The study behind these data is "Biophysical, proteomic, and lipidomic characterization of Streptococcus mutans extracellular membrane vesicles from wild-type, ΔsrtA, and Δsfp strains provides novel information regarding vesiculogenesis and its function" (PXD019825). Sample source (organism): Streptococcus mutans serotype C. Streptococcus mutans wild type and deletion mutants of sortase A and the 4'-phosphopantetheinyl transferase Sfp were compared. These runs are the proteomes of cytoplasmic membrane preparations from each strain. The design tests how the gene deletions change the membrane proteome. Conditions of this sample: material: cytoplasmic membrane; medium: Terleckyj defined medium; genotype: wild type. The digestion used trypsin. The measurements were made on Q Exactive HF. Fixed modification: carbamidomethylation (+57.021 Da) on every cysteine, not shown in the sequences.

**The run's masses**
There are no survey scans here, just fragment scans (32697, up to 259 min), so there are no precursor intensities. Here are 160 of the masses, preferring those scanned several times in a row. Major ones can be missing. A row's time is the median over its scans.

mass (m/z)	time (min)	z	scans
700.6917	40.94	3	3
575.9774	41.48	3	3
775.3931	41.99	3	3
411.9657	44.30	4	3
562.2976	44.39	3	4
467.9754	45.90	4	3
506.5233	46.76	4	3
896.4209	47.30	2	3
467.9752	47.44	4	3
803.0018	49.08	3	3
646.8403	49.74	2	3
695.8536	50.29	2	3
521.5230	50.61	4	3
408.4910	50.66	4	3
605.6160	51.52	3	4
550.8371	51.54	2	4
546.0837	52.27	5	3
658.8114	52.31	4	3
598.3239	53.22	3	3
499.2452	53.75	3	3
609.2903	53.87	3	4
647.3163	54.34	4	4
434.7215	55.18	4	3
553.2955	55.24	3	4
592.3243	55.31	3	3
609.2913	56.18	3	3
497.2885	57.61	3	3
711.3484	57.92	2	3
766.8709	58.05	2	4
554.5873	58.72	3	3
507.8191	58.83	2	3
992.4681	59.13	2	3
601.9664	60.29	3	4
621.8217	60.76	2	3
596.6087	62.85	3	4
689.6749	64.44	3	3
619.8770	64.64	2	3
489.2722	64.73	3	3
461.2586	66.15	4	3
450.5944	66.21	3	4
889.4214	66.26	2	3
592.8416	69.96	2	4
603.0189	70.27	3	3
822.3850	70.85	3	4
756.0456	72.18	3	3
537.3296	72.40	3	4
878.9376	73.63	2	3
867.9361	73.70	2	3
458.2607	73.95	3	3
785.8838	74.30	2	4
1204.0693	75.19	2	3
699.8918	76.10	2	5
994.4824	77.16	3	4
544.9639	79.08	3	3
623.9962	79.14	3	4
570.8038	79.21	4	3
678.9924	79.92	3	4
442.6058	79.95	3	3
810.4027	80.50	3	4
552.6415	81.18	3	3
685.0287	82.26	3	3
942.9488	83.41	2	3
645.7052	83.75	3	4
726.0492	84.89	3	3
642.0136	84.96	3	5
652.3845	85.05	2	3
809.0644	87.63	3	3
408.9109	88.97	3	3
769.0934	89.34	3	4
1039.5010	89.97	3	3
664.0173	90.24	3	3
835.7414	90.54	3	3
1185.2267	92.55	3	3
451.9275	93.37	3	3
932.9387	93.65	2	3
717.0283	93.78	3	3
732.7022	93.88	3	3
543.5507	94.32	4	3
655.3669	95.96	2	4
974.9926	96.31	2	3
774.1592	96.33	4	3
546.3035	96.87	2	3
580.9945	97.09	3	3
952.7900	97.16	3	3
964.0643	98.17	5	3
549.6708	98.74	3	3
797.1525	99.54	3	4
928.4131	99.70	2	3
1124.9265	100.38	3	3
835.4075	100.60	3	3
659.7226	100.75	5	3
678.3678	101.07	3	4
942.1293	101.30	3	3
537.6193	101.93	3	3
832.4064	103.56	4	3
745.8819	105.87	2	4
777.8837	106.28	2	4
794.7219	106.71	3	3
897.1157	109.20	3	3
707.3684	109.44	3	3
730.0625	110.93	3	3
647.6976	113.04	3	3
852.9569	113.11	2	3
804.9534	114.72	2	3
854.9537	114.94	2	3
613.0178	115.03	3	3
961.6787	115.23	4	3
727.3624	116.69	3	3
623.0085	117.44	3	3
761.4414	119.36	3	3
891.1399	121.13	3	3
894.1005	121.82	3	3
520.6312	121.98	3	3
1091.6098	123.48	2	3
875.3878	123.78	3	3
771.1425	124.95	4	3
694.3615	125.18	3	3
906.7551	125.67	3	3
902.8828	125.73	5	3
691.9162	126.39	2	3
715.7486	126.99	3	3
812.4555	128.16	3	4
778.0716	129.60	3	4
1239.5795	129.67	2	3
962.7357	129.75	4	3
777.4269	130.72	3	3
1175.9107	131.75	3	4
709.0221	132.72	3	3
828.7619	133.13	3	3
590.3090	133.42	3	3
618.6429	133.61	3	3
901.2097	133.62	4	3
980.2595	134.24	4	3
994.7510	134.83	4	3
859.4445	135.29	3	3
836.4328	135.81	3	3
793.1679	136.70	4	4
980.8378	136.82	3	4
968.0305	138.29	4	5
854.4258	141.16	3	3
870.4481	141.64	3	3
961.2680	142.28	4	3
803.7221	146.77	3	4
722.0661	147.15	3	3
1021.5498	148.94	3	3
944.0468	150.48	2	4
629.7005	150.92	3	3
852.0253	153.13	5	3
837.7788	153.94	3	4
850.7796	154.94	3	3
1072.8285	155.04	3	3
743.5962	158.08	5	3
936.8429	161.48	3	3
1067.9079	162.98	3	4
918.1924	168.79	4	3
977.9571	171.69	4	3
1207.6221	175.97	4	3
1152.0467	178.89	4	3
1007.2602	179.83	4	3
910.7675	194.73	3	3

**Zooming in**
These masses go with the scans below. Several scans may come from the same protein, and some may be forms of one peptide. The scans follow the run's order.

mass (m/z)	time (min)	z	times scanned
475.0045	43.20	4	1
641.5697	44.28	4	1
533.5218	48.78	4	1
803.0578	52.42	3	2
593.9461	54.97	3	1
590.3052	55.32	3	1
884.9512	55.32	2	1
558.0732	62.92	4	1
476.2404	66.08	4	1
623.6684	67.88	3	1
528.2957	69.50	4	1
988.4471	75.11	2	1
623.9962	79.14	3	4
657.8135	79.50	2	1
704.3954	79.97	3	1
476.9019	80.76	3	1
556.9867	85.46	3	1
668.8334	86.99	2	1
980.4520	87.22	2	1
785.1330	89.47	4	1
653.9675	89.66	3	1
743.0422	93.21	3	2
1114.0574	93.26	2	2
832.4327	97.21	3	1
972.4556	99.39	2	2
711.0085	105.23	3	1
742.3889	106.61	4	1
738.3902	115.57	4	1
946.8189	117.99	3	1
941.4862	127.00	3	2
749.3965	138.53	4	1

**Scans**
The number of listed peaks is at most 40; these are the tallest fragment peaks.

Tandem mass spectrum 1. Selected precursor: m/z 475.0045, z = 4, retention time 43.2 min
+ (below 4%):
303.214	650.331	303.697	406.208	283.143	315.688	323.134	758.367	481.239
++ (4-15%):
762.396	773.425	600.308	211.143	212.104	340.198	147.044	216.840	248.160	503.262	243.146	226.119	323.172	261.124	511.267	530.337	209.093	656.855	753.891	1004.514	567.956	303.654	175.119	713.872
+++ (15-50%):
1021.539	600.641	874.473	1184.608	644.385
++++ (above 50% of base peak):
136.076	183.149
Likeliest peptide: YPLPNKYFTENQVRK
Confidence: very high, 99%
Close rivals: none close
Source protein: Acetate kinase (ackA, Q8DS57)
Fragment ions: imm Y = 136.08, internal PL-CO = 183.15, y8 = 1021.54, y7 = 874.47, y9 = 1184.61, y5 = 644.39, y12(2+) = 762.40, y6 = 773.43, internal PL = 211.14, internal PN = 212.10, internal PNK = 340.20, b8-H2O(2+) = 503.26, internal NK = 243.15, b2 = 261.12, y8(2+) = 511.27, y4 = 530.34, y10(2+) = 656.86, y12-NH3(2+) = 753.89, y8-NH3 = 1004.51, y11(2+) = 713.87, y2 = 303.21, internal PNKYF = 650.33, internal NKY = 406.21

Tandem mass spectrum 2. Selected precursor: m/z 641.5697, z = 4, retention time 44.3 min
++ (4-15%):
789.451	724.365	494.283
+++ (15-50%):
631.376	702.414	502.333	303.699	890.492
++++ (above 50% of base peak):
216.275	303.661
Likeliest peptide: RSLHNAYLKN[Deamidated]GECETSAELLTR
Confidence: moderate, 75%
Close rivals: RSLHN[Deamidated]AYLKNGECETSAELLTR (very low, 15%)
Source protein: VIT family protein (IGS65_004820, A0AAX1K532)
Fragment ions for the first candidate: y5 = 631.38, y6 = 702.41, y4 = 502.33, y8 = 890.49, y7 = 789.45, b4 = 494.28

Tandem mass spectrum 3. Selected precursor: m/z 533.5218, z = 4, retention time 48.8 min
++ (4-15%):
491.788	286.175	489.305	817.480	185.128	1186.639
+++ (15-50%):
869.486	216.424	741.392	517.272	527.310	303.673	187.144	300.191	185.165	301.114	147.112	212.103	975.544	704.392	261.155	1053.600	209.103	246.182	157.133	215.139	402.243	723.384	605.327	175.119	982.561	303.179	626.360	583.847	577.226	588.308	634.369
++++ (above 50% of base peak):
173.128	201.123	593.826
Likeliest peptide: FN[Deamidated]GQEASETLAIKDHTAAVK
Confidence: high, 90%
Close rivals: none close
Source protein: Acetate kinase (ackA, Q8DS57)
Fragment ions: y8 = 869.49, y7 = 741.39, y10(2+) = 527.31, y3-NH3 = 300.19, internal N[Deamidated]GQ = 301.11, y1 = 147.11, y10 = 1053.60, y2 = 246.18, y7-H2O = 723.38, y9 = 982.56, y6 = 626.36, y11(2+) = 583.85, b5 = 577.23, y12(2+) = 634.37, y9(2+) = 491.79, internal TLA = 286.18, y5 = 489.31

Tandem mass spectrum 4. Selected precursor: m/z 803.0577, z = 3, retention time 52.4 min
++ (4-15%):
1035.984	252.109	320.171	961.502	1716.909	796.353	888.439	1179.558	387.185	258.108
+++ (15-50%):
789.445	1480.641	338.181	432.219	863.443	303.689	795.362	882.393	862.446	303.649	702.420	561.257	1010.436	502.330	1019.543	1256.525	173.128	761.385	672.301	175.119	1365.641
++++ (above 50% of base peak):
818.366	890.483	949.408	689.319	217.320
Likeliest peptide: SLHNAYLKN[Deamidated]GECETSAELLTR
Confidence: high, 85%
Close rivals: none close
Source protein: VIT family protein (IGS65_004820, A0AAX1K532)
Fragment ions: y8 = 890.48, y7 = 789.45, y13 = 1480.64, b3 = 338.18, y6 = 702.42, y4 = 502.33, y9 = 1019.54, a2 = 173.13, y1 = 175.12, y12 = 1365.64, b3-H2O = 320.17, y14-NH3(2+) = 796.35, y10 = 1179.56

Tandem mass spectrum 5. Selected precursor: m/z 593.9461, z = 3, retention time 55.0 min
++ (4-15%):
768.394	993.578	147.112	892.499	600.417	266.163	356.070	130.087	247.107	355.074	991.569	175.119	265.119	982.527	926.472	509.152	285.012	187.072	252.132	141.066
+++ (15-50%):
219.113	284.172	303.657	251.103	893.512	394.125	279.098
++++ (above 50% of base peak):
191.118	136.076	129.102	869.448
Likeliest peptide: AFADYDDITNEQIHK
Confidence: high, 90%
Close rivals: none close
Source protein: 2-hydroxyacyl-CoA dehydratase (IGS65_005695, A0AAX1K055)
Fragment ions: a2 = 191.12, imm Y = 136.08, y1-H2O = 129.10, y7 = 869.45, b2 = 219.11, y2 = 284.17, internal DY-CO = 251.10, internal DYD = 394.13, internal DY = 279.10, y6 = 768.39, y1 = 147.11, y2-H2O = 266.16, y1-NH3 = 130.09, y8 = 982.53, internal DYDD = 509.15, internal AD = 187.07

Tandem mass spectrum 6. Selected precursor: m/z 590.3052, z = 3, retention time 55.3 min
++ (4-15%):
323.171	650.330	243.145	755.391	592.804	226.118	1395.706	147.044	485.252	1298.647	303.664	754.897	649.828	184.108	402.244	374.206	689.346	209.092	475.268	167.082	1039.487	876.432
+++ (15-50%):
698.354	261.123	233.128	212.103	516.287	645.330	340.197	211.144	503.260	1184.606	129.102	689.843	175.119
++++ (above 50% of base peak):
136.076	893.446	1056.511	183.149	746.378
Compared with scan 1, the neutral mass is about 128.10 Da lighter. Shared peaks include scan 1's b2. Shifted by that mass: scan 1's y2 to 175.12 (y1 here), y4 to 402.24 (y3 here), y5 to 516.29 (y4 here), y6 to 645.33 (y5 here), y7 to 746.38 (y6 here).
Likeliest peptide: YPLPNKYFTENQVR
Confidence: very high, 99%
Close rivals: none close
Source protein: Acetate kinase (ackA, Q8DS57)
Fragment ions: imm Y = 136.08, y7 = 893.45, y8 = 1056.51, internal PL-CO = 183.15, y6 = 746.38, y11(2+) = 698.35, b2 = 261.12, a2 = 233.13, internal PN = 212.10, y4 = 516.29, y5 = 645.33, internal PNK = 340.20, internal PL = 211.14, b8-H2O(2+) = 503.26, y9 = 1184.61, y11-NH3(2+) = 689.84, y1 = 175.12, y5(2+) = 323.17, internal PNKYF = 650.33, internal NK = 243.15, y9(2+) = 592.80, y11 = 1395.71, y10 = 1298.65, y12(2+) = 754.90, y10(2+) = 649.83, internal PN-CO = 184.11, y3 = 402.24, b3 = 374.21, y11-H2O(2+) = 689.35, y8-NH3 = 1039.49

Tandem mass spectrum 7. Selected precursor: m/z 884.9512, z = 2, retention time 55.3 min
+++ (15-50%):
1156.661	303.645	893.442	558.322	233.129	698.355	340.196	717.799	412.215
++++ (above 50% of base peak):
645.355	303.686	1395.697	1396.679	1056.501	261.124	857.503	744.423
Same neutral mass as scan 6, at another charge and at about the same time. Recurring here: scan 6's b2, y7, y8, y11 and y11(2+).
Likeliest peptide: YPLPNKYFTENQVR
Confidence: high, 90%
Close rivals: none close
Source protein: Acetate kinase (ackA, Q8DS57)
Fragment ions: y11 = 1395.70, y8 = 1056.50, b2 = 261.12, y7 = 893.44, a2 = 233.13, y11(2+) = 698.36, internal PNK = 340.20

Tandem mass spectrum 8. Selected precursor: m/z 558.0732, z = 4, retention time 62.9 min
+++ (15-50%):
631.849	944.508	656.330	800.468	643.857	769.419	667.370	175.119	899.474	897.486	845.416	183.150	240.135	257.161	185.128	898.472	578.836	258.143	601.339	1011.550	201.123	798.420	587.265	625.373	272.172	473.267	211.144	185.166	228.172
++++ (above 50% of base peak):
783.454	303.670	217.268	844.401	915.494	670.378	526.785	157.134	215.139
Likeliest peptide: KVEELALLAPLHN[Deamidated]KANAAGIR
Confidence: very high, 98%
Close rivals: none close
Source protein: Acetate kinase (ackA, Q8DS57)
Fragment ions: b7 = 783.45, y9 = 915.49, b6 = 670.38, y10(2+) = 526.79, y12(2+) = 631.85, y8 = 800.47, y13(2+) = 667.37, y1 = 175.12, y9-NH3 = 898.47, y6 = 601.34, b2-NH3 = 211.14, b2 = 228.17

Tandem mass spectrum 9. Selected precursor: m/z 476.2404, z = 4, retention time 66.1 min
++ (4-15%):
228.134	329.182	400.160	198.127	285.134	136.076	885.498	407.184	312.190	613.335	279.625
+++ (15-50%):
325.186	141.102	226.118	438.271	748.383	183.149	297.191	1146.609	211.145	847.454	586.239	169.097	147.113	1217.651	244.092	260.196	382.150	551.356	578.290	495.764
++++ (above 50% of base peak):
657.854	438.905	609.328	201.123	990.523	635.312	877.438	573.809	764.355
Likeliest peptide: HFDWLGADIVTEKNEK
Confidence: high, 90%
Close rivals: none close
Source protein: Acetate kinase (ackA, Q8DS57)
Fragment ions: y10(2+) = 573.81, y6 = 748.38, y10 = 1146.61, y7 = 847.45, b4 = 586.24, y1 = 147.11, b3-H2O = 382.15, b3 = 400.16, b2 = 285.13

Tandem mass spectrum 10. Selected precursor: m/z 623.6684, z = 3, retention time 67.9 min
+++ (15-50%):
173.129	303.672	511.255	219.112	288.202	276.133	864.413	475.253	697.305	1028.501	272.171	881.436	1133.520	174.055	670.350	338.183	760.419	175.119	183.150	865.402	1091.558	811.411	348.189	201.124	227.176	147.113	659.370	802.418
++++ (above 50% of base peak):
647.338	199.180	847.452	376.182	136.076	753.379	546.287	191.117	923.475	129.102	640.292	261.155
Likeliest peptide: LITVHMGNGVSLTAVDGGK
Confidence: very high, 99%
Close rivals: none close
Source protein: Acetate kinase (ackA, Q8DS57)
Fragment ions: y7 = 647.34, a2 = 199.18, y9 = 847.45, y4 = 376.18, y6 = 546.29, b9 = 923.48, y1-H2O = 129.10, y3 = 261.16, y5 = 475.25, internal TVH = 338.18, y8 = 760.42, b11-H2O = 1091.56, b2 = 227.18, y1 = 147.11
Looks chimeric with: AFFQIEYNSK/2 at m/z 623.81, with b2 = 219.11, y3 = 348.19, y5 = 640.29, y6 = 753.38, y7 = 881.44, y8 = 1028.50

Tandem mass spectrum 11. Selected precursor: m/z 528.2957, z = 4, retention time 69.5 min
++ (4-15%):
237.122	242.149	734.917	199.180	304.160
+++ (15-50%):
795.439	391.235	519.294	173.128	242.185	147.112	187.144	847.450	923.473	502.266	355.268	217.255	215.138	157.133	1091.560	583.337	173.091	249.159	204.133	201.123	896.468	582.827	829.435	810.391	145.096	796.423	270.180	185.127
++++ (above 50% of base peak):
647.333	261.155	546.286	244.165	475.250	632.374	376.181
Relative to scan 10, the neutral mass is about 241.17 Da heavier. Shared peaks include that scan's y1, y3, y4, y5, y6, y7 and y9.
Likeliest peptide: LKLITVHMGNGVSLTAVDGGK
Confidence: very high, 99%
Close rivals: none close
Source protein: Acetate kinase (ackA, Q8DS57)
Fragment ions: y7 = 647.33, y3 = 261.16, y6 = 546.29, y5 = 475.25, y4 = 376.18, internal TV-CO = 173.13, b2 = 242.19, y1 = 147.11, internal IT-CO = 187.14, y9 = 847.45, b3 = 355.27, internal IT = 215.14, internal TA = 173.09, y2 = 204.13, internal TV = 201.12, b11(2+) = 582.83, y9-H2O = 829.44, internal TA-CO = 145.10

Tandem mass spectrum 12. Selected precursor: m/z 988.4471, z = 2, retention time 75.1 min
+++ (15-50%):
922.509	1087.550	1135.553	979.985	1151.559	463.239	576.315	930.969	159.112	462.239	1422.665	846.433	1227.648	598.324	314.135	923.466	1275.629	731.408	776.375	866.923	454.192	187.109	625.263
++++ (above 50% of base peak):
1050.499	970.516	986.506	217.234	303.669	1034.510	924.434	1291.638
Likeliest peptide: SVDTSM[Oxidation]GFTPLGGVM[Oxidation]MGTR
Confidence: very low, 30%
Close rivals: SVDTSM[Oxidation]GFTPLGGVMM[Oxidation]GTR (very low, 25%); SVDTSMGFTPLGGVM[Oxidation]M[Oxidation]GTR (very low, 5%)
Source protein: Acetate kinase (ackA, Q8DS57), if the peptide is right
Fragment ions for the first candidate: y10-CH4SO = 970.52, y10 = 1034.51, y11 = 1135.55, a2 = 159.11, b2 = 187.11

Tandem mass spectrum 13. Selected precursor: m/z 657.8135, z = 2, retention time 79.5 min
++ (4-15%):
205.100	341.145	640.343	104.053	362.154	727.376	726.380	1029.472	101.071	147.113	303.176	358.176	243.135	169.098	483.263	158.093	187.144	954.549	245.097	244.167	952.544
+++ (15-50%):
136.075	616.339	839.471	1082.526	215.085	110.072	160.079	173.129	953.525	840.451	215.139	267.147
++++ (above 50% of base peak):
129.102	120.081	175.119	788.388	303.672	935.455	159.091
Likeliest peptide: MTFFGDALEQR
Confidence: very high, 99%
Close rivals: none close
Source protein: 2-hydroxyacyl-CoA dehydratase (IGS65_005695, A0AAX1K055)
Fragment ions: imm F = 120.08, y1 = 175.12, y7 = 788.39, y8 = 935.46, y5 = 616.34, y9 = 1082.53, b2-H2O = 215.09, internal LE-CO = 215.14, a2 = 205.10, imm M = 104.05, b3-H2O = 362.15, imm Q = 101.07, y2 = 303.18, internal LE = 243.14, y1-NH3 = 158.09

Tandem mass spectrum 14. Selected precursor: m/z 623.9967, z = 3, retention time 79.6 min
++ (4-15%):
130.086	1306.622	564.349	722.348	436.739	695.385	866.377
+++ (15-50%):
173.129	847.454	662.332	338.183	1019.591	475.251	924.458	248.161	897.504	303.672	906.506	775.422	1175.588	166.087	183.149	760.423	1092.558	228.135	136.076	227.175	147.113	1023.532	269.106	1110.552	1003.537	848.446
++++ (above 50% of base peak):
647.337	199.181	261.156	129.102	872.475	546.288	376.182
Compared with scan 10, this peptide measures about 0.98 Da heavier. Recurring here: scan 10's y1, y3, y4, y5, y6, y7, y8 and y9. Moved by the same mass: scan 10's b9 to 924.46.
Likeliest peptide: LITVHMGN[Deamidated]GVSLTAVDGGK
Confidence: high, 95%
Close rivals: none close
Source protein: Acetate kinase (ackA, Q8DS57)
Fragment ions: y7 = 647.34, a2 = 199.18, y3 = 261.16, y1-H2O = 129.10, y6 = 546.29, y4 = 376.18, y9 = 847.45, internal TVH = 338.18, y5 = 475.25, b9 = 924.46, y13 = 1175.59, y8 = 760.42, b11-H2O = 1092.56, b2 = 227.18, y1 = 147.11, b10 = 1023.53, internal HM = 269.11, b11 = 1110.55, y11 = 1003.54, y1-NH3 = 130.09, y14 = 1306.62, b5 = 564.35, y15(2+) = 722.35, b6 = 695.39

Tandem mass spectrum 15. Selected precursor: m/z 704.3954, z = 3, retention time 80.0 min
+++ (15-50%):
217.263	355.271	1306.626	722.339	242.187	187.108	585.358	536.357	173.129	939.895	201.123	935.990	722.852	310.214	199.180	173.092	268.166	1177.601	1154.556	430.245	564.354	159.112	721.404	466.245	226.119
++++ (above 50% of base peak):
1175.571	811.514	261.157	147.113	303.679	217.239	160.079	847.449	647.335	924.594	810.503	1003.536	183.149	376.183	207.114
Compared with scan 11, this peptide measures about 1.01 Da heavier. The peaks in common include scan 11's b2, b3, y1, y3, y4, y7 and y9.
Likeliest peptide: LKLITVHMGN[Deamidated]GVSLTAVDGGK
Confidence: low, 50%
Close rivals: LKLITVHMGNGVSLTAVDGGK at M+1 (low, 40%)
Source protein: Acetate kinase (ackA, Q8DS57)
Fragment ions for the first candidate: y13 = 1175.57, y3 = 261.16, y1 = 147.11, y9 = 847.45, y7 = 647.34, y11 = 1003.54, y4 = 376.18, b3 = 355.27, y14 = 1306.63, y15(2+) = 722.34, b2 = 242.19, y2-NH3 = 187.11

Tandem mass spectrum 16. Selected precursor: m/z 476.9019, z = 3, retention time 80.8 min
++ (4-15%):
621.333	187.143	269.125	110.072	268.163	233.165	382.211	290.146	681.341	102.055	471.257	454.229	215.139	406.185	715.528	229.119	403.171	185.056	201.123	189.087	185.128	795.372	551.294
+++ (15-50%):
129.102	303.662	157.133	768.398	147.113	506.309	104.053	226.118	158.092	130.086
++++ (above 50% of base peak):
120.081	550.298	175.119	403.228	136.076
Likeliest peptide: NATLAYNMFIDR
Confidence: very high, 99%
Close rivals: none close
Source protein: Acetate kinase (ackA, Q8DS57)
Fragment ions: imm F = 120.08, y4 = 550.30, y1 = 175.12, y3 = 403.23, imm Y = 136.08, internal LA-CO = 157.13, imm M = 104.05, a2 = 158.09, internal TL-CO = 187.14, b3-H2O = 269.13, b4-H2O = 382.21, y2 = 290.15, y5 = 681.34, b5 = 471.26, b5-NH3 = 454.23, internal TL = 215.14, internal ID = 229.12, internal ID-CO = 201.12, internal LA = 185.13, y6 = 795.37

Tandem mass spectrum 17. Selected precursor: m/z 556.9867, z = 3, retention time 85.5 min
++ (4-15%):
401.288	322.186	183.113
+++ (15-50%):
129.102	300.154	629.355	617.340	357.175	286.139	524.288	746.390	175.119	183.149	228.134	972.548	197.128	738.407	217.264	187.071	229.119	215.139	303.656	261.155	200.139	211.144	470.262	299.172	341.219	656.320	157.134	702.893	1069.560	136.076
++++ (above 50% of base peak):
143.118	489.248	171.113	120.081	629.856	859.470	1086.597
Likeliest peptide: LGIDAINLLEKPMNK
Confidence: high, 90%
Close rivals: none close
Source protein: 2-hydroxyacyl-CoA dehydratase (IGS65_005695, A0AAX1K055)
Fragment ions: a2 = 143.12, y4 = 489.25, b2 = 171.11, y7 = 859.47, y9 = 1086.60, y1-H2O = 129.10, internal IDA = 300.15, y5 = 617.34, internal GIDA = 357.18, internal GID = 286.14, y6 = 746.39, y8 = 972.55, y2 = 261.16, b5 = 470.26, internal AIN = 299.17, internal INL = 341.22, y9-NH3 = 1069.56

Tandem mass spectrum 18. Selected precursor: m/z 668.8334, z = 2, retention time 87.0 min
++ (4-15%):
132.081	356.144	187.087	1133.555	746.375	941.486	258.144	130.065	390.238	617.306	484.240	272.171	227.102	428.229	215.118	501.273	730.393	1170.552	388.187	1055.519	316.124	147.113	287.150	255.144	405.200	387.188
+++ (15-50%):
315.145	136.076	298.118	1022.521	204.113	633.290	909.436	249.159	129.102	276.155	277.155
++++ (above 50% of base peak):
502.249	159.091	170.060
Likeliest peptide: WQLYLMPEEK
Confidence: very high, 99%
Close rivals: none close
Source protein: Acetate kinase (ackA, Q8DS57)
Fragment ions: y4 = 502.25, imm W = 159.09, b2 = 315.15, imm Y = 136.08, b2-NH3 = 298.12, y8 = 1022.52, y5 = 633.29, y7 = 909.44, y1-H2O = 129.10, y2 = 276.16, internal PEE = 356.14, y9-NH3 = 1133.56, y6 = 746.38, y2-H2O = 258.14, internal LYL = 390.24, y4-H2O = 484.24, internal PE = 227.10, b3 = 428.23, y1 = 147.11, a2 = 287.15, y3 = 405.20, y3-H2O = 387.19
Looks chimeric with: LYWELKDNPNLDMVPR/3 at m/z 668.34, with y2 = 272.17, b2 = 277.16, y5 = 617.31, y6 = 730.39, y8 = 941.49, y10 = 1170.55

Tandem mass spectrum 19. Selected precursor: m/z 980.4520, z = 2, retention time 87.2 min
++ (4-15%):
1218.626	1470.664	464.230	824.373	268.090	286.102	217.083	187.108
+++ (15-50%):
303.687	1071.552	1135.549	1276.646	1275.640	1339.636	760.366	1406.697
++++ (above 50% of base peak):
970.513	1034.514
Likeliest peptide: SVDTSMGFTPLGGVM[Oxidation]MGTR
Confidence: moderate, 80%
Close rivals: SVDTSMGFTPLGGVMM[Oxidation]GTR (very low, 10%)
Source protein: Acetate kinase (ackA, Q8DS57)
Fragment ions for the first candidate: y10-CH4SO = 970.51, y10 = 1034.51, y11-CH4SO = 1071.55, y11 = 1135.55, y13-CH4SO M+1 = 1276.65, y13-CH4SO = 1275.64, y13 = 1339.64, y12-CH4SO = 1218.63, y14 = 1470.66, y4 = 464.23, y8 = 824.37, b2 = 187.11

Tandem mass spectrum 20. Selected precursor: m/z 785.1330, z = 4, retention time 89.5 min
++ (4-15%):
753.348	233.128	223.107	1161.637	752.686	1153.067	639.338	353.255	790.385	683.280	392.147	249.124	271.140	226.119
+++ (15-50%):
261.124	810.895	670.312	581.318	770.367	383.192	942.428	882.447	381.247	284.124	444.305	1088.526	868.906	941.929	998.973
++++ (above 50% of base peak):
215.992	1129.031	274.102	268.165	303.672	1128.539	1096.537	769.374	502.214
Likeliest peptide: TGDLDPAVIPYLM[Oxidation]DNTEDFKTPEDIRR
Confidence: high, 90%
Close rivals: none close
Source protein: Acetate kinase (ackA, Q8DS57)
Fragment ions: y18(2+) M+1 = 1129.03, b3 = 274.10, internal PAV = 268.17, y18(2+) = 1128.54, y18-CH4SO(2+) = 1096.54, b8 = 769.37, b5 = 502.21, y13(2+) = 810.90, b7 = 670.31, y9(2+) = 581.32, internal DPAV = 383.19, y15(2+) M+1 = 942.43, b9 = 882.45, internal PAVI = 381.25, internal DPA = 284.12, y3 = 444.31, y15(2+) = 941.93, y9 = 1161.64, y18(3+) = 752.69, y19(3+) = 790.39, internal EDF = 392.15

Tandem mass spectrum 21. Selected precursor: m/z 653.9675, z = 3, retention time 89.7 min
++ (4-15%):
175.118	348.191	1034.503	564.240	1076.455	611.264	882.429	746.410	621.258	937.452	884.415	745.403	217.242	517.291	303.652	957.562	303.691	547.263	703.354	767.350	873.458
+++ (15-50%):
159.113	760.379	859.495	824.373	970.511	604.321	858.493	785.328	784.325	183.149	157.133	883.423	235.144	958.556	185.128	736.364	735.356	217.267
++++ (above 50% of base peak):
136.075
Likeliest peptide: SVDTSMGFTPLGGVMM[Oxidation]GTR
Confidence: low, 45%
Close rivals: SVDTSMGFTPLGGVM[Oxidation]MGTR (low, 45%)
Source protein: Acetate kinase (ackA, Q8DS57)
Fragment ions for the first candidate: a2 = 159.11, y8-CH4SO = 760.38, y8 = 824.37, y10-CH4SO = 970.51, y1 = 175.12, y10 = 1034.50, y5 = 611.26, b6 = 621.26, y9 = 937.45, y5-CH4SO = 547.26, y7-CH4SO = 703.35, y7 = 767.35, y9-CH4SO = 873.46

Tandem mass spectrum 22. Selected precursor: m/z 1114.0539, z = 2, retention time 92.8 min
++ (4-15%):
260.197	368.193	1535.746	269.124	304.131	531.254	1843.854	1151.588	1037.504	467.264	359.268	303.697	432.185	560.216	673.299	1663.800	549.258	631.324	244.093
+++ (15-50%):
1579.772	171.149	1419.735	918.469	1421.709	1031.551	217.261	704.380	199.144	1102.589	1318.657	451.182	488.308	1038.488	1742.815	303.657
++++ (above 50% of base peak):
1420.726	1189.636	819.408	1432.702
Likeliest peptide: VVAGGTYFNESALVDSEEVIK
Confidence: high, 90%
Close rivals: none close
Source protein: Acetate kinase (ackA, Q8DS57)
Fragment ions: y11 = 1189.64, y7 = 819.41, y13 = 1432.70, y14 = 1579.77, a2 = 171.15, y8 = 918.47, y9 = 1031.55, y6 = 704.38, b2 = 199.14, y10 = 1102.59, y12 = 1318.66, y4 = 488.31, b10 = 1038.49, y15 = 1742.82, y2 = 260.20, b6-H2O = 467.26, y3 = 359.27, internal NE = 244.09

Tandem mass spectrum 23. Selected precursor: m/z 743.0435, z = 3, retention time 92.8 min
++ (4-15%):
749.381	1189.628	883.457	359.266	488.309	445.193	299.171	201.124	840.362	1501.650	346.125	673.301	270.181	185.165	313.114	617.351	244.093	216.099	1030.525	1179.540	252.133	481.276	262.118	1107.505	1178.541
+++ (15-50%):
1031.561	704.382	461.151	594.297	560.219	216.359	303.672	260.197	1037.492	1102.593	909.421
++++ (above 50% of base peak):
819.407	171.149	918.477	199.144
Same neutral mass as scan 22, in a different charge state and at about the same time. The peaks in common include that scan's y3, y4, y6, y7, y8, y9, y10 and y11.
Likeliest peptide: VVAGGTYFNESALVDSEEVIK
Confidence: very high, 99%
Close rivals: none close
Source protein: Acetate kinase (ackA, Q8DS57)
Fragment ions: y7 = 819.41, a2 = 171.15, y8 = 918.48, b2 = 199.14, y9 = 1031.56, y6 = 704.38, internal DSEE = 461.15, y2 = 260.20, y10 = 1102.59, y11 = 1189.63, y3 = 359.27, y4 = 488.31, internal SEEV = 445.19, internal SEE = 346.13, b3 = 270.18, y5 = 617.35, internal NE = 244.09, internal GGT = 216.10, b12-NH3 = 1179.54, internal FN = 262.12, b11-H2O = 1107.51, b12-H2O = 1178.54

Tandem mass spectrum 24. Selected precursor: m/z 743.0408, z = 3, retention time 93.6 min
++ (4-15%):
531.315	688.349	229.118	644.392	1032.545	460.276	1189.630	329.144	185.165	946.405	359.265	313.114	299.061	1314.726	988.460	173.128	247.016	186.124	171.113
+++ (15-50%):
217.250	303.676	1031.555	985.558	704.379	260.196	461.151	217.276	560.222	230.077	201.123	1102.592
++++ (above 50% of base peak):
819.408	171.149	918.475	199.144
Same neutral mass as scan 22, in a different charge state. Shared peaks include that scan's y2, y3, y6, y7, y8, y9, y10 and y11.
Likeliest peptide: VVAGGTYFNESALVDSEEVIK
Confidence: high, 90%
Close rivals: none close
Source protein: Acetate kinase (ackA, Q8DS57)
Fragment ions: y7 = 819.41, a2 = 171.15, y8 = 918.48, b2 = 199.14, y9 = 1031.56, y6 = 704.38, y2 = 260.20, internal DSEE = 461.15, internal EV-CO = 201.12, y10 = 1102.59, internal EV = 229.12, y11 = 1189.63, y3 = 359.27, internal VA = 171.11

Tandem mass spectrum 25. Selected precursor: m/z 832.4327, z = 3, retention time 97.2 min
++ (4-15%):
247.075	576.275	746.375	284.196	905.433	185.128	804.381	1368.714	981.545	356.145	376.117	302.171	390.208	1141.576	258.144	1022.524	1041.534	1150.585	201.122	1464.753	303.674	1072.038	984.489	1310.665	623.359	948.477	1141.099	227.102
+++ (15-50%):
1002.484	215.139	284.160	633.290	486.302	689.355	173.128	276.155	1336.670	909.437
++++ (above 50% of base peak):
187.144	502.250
Compared with scan 18, this peptide measures about 1158.62 Da heavier. The peaks in common include scan 18's y2, y4, y5, y6, y7 and y8.
Likeliest peptide: TISINAGSSSLKWQLYLMPEEK
Confidence: very high, 99%
Close rivals: none close
Source protein: Acetate kinase (ackA, Q8DS57)
Fragment ions: a2 = 187.14, y4 = 502.25, b2 = 215.14, b3-H2O = 284.16, y5 = 633.29, internal IS-CO = 173.13, y2 = 276.16, y10 = 1336.67, y7 = 909.44, y6 = 746.38, internal PEE = 356.15, b3 = 302.17, y2-H2O = 258.14, y8 = 1022.52, y9 = 1150.59, internal IS = 201.12, y11 = 1464.75, y16(2+) = 948.48, internal PE = 227.10

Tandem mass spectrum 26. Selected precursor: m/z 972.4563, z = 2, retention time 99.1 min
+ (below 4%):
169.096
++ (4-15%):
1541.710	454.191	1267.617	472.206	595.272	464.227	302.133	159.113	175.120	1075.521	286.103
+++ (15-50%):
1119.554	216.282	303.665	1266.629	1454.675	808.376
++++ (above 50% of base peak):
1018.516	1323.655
Likeliest peptide: SVDTSMGFTPLGGVMMGTR
Confidence: very high, 99%
Close rivals: none close
Source protein: Acetate kinase (ackA, Q8DS57)
Fragment ions: y10 = 1018.52, y13 = 1323.66, y11 = 1119.55, y12 = 1266.63, y14 = 1454.68, y8 = 808.38, y15 = 1541.71, b5-H2O = 472.21, y5 = 595.27, y4 = 464.23, b3 = 302.13, a2 = 159.11, y1 = 175.12, b2-H2O = 169.10

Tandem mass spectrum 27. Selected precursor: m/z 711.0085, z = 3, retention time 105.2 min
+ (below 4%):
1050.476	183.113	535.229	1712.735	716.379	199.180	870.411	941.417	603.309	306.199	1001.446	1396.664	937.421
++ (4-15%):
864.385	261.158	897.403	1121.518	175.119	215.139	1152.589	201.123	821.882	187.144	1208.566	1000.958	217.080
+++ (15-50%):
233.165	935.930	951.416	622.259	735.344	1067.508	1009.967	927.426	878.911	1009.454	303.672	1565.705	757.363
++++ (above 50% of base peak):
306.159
Likeliest peptide: IFNNESGLLGISELSNDMR, carrying a sodium ion in place of a proton (+21.982 Da) at an undetermined site
Confidence: high, 90%
Close rivals: none close
Source protein: Acetate kinase (ackA, Q8DS57)
Fragment ions: y2 = 306.16, a2 = 233.17, y17(2+) = 935.93, y8 = 951.42, y5 = 622.26, y6 = 735.34, b10 = 1067.51, y16(2+) = 878.91, y18(2+) = 1009.45, y7 = 864.39, b2 = 261.16, b8 = 897.40, y10 = 1121.52, y1 = 175.12, internal IS = 201.12, y15(2+) = 821.88, y18-NH3(2+) = 1000.96, internal SE = 217.08, b10-NH3 = 1050.48, internal IS-H2O = 183.11, y4 = 535.23, b13 = 1396.66

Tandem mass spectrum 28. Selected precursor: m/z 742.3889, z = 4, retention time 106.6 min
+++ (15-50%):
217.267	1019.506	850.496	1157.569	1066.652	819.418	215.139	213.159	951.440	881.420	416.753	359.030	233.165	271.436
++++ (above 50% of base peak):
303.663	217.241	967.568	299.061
Likeliest peptide: KILPDITSVVVFDTAFHTTM[Oxidation]PEVAYR
Confidence: low, 60%
Close rivals: none close
Source protein: Acetate kinase (ackA, Q8DS57), if the peptide is right
Fragment ions: b9 = 967.57, b8-H2O = 850.50, b10 = 1066.65, y7 = 881.42

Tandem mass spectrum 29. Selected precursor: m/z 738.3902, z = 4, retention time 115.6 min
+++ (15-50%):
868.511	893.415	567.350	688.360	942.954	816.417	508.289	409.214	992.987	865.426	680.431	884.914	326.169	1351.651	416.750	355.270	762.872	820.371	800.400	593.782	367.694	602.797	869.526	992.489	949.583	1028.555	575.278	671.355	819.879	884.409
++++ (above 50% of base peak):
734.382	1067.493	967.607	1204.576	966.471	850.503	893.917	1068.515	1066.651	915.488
Likeliest peptide: KILPDITSVVVFDTAFHTTMPEVAYR
Confidence: very high, 99%
Close rivals: none close
Source protein: Acetate kinase (ackA, Q8DS57)
Fragment ions: y6 = 734.38, y10 = 1204.58, y8 = 966.47, b8-H2O = 850.50, y15(2+) M+1 = 893.92, b10 = 1066.65, b8 = 868.51, y15(2+) = 893.42, b5 = 567.35, y16(2+) = 942.95, y4 = 508.29, y3 = 409.21, y17(2+) M+1 = 992.99, y7 = 865.43, b6 = 680.43, y15-NH3(2+) = 884.91, internal LPD = 326.17, y11 = 1351.65, b3 = 355.27, y10-H2O(2+) = 593.78, y6(2+) = 367.69, y10(2+) = 602.80, y17(2+) = 992.49, b9-H2O = 949.58, y14(2+) = 819.88, y15-H2O(2+) = 884.41

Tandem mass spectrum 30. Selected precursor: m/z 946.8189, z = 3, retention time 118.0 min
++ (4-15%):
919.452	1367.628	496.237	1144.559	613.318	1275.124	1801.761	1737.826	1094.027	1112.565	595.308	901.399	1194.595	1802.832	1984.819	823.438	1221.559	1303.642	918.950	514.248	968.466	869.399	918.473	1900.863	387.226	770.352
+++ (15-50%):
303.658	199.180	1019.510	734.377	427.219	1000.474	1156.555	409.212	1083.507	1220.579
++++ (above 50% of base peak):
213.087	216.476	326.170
Likeliest peptide: ILPDITSVVVFDTAFHTTM[Oxidation]PEVAYR
Confidence: high, 90%
Close rivals: none close
Source protein: Acetate kinase (ackA, Q8DS57)
Fragment ions: internal LPD = 326.17, a2 = 199.18, y9-CH4SO = 1019.51, y6 = 734.38, y17(2+) = 1000.47, y3 = 409.21, y9 = 1083.51, y10 = 1220.58, y11 = 1367.63, y15(2+) = 901.40, internal PDITS = 514.25, y16 = 1900.86, y13(2+) = 770.35

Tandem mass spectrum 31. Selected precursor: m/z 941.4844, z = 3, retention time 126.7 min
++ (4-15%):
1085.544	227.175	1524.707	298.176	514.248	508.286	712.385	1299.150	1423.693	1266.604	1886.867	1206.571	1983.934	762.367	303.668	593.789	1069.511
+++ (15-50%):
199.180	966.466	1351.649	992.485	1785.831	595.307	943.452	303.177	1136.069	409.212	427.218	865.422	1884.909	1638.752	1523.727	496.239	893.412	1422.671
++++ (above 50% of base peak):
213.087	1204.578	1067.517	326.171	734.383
Compared with scan 30, this peptide measures about 16.00 Da lighter. Recurring here: that scan's y3 and y6. Shifted by that mass, divided by the ion's charge: that scan's y9 to 1067.52, y10 to 1204.58, y11 to 1351.65, y13(2+) to 762.37, y15(2+) to 893.41.
Likeliest peptide: ILPDITSVVVFDTAFHTTMPEVAYR
Confidence: very high, 99%
Close rivals: none close
Source protein: Acetate kinase (ackA, Q8DS57)
Fragment ions: internal PD = 213.09, y10 = 1204.58, y9 = 1067.52, internal LPD = 326.17, y6 = 734.38, a2 = 199.18, y8 = 966.47, y11 = 1351.65, y17(2+) = 992.49, y15 = 1785.83, y20(2+) = 1136.07, y3 = 409.21, internal PDIT = 427.22, y7 = 865.42, y16 = 1884.91, y14 = 1638.75, y13 = 1523.73, y15(2+) = 893.41, y12 = 1422.67, y19(2+) = 1085.54, b2 = 227.18, internal PDITS = 514.25, y4 = 508.29, y17 = 1983.93, y13(2+) = 762.37, y10-H2O(2+) = 593.79

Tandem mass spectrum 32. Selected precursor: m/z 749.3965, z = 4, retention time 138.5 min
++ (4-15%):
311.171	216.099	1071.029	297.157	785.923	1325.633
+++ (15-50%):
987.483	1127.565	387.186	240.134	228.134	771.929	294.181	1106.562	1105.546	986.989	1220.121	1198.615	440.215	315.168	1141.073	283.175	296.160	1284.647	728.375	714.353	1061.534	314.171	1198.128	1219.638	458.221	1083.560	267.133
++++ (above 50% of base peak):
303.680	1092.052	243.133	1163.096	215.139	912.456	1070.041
Likeliest peptide: not identified

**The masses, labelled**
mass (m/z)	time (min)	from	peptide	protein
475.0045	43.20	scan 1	YPLPNKYFTENQVRK	ackA
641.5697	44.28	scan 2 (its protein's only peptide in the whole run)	RSLHNAYLKN[Deamidated]GECETSAELLTR (uncertain)	VIT family protein (A0AAX1K532) (rests on one peptide)
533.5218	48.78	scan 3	FN[Deamidated]GQEASETLAIKDHTAAVK	ackA
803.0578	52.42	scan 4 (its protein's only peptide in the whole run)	SLHNAYLKN[Deamidated]GECETSAELLTR	VIT family protein (A0AAX1K532) (rests on one peptide)
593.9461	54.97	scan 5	AFADYDDITNEQIHK	2-hydroxyacyl-CoA dehydratase (A0AAX1K055)
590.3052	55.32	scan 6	YPLPNKYFTENQVR	ackA
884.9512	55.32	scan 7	YPLPNKYFTENQVR	ackA
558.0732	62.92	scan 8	KVEELALLAPLHN[Deamidated]KANAAGIR	ackA
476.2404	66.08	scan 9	HFDWLGADIVTEKNEK	ackA
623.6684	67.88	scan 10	LITVHMGNGVSLTAVDGGK	ackA
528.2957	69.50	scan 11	LKLITVHMGNGVSLTAVDGGK	ackA
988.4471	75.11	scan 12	SVDTSM[Oxidation]GFTPLGGVM[Oxidation]MGTR (only a guess)	ackA, if the peptide is right
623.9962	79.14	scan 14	LITVHMGN[Deamidated]GVSLTAVDGGK	ackA
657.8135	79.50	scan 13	MTFFGDALEQR	2-hydroxyacyl-CoA dehydratase (A0AAX1K055)
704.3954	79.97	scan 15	LKLITVHMGN[Deamidated]GVSLTAVDGGK (uncertain)	ackA
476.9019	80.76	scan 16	NATLAYNMFIDR	ackA
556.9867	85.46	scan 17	LGIDAINLLEKPMNK	2-hydroxyacyl-CoA dehydratase (A0AAX1K055)
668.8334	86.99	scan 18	WQLYLMPEEK	ackA
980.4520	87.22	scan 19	SVDTSMGFTPLGGVM[Oxidation]MGTR (site uncertain)	ackA
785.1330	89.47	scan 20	TGDLDPAVIPYLM[Oxidation]DNTEDFKTPEDIRR	ackA
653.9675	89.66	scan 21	SVDTSMGFTPLGGVMM[Oxidation]GTR (site uncertain)	ackA
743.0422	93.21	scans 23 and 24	VVAGGTYFNESALVDSEEVIK	ackA
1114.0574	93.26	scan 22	VVAGGTYFNESALVDSEEVIK	ackA
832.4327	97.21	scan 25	TISINAGSSSLKWQLYLMPEEK	ackA
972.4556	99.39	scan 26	SVDTSMGFTPLGGVMMGTR	ackA
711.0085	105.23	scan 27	IFNNESGLLGISELSNDMR plus a sodium ion in place of a proton (+21.982 Da), site not determined	ackA
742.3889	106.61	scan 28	KILPDITSVVVFDTAFHTTM[Oxidation]PEVAYR (uncertain)	ackA, if the peptide is right
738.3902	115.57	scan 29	KILPDITSVVVFDTAFHTTMPEVAYR	ackA
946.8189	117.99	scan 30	ILPDITSVVVFDTAFHTTM[Oxidation]PEVAYR	ackA
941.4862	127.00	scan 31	ILPDITSVVVFDTAFHTTMPEVAYR	ackA
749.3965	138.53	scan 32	unknown	-

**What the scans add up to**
- Scans 1, 3, 6, 7, 8, 9, 10, 11, 14, 15, 16, 18, 19, 20, 21, 22, 23, 24, 25, 26, 27, 29, 30 and 31: 16 peptides of Acetate kinase (ackA, Q8DS57). These scans cover residues 4-25, 46-65, 90-131, 135-175, 201-286, 298-309 and 347-362 of its 399 residues. Scans 12 and 28 may belong here too.
- Scans 2 and 4: 2 peptides of VIT family protein (IGS65_004820, A0AAX1K532). These scans cover residues 108-129 of its 239 residues.
- Scans 5, 13 and 17: 3 peptides of 2-hydroxyacyl-CoA dehydratase (IGS65_005695, A0AAX1K055). These scans cover residues 107-117, 810-824 and 1301-1315 of its 1433 residues.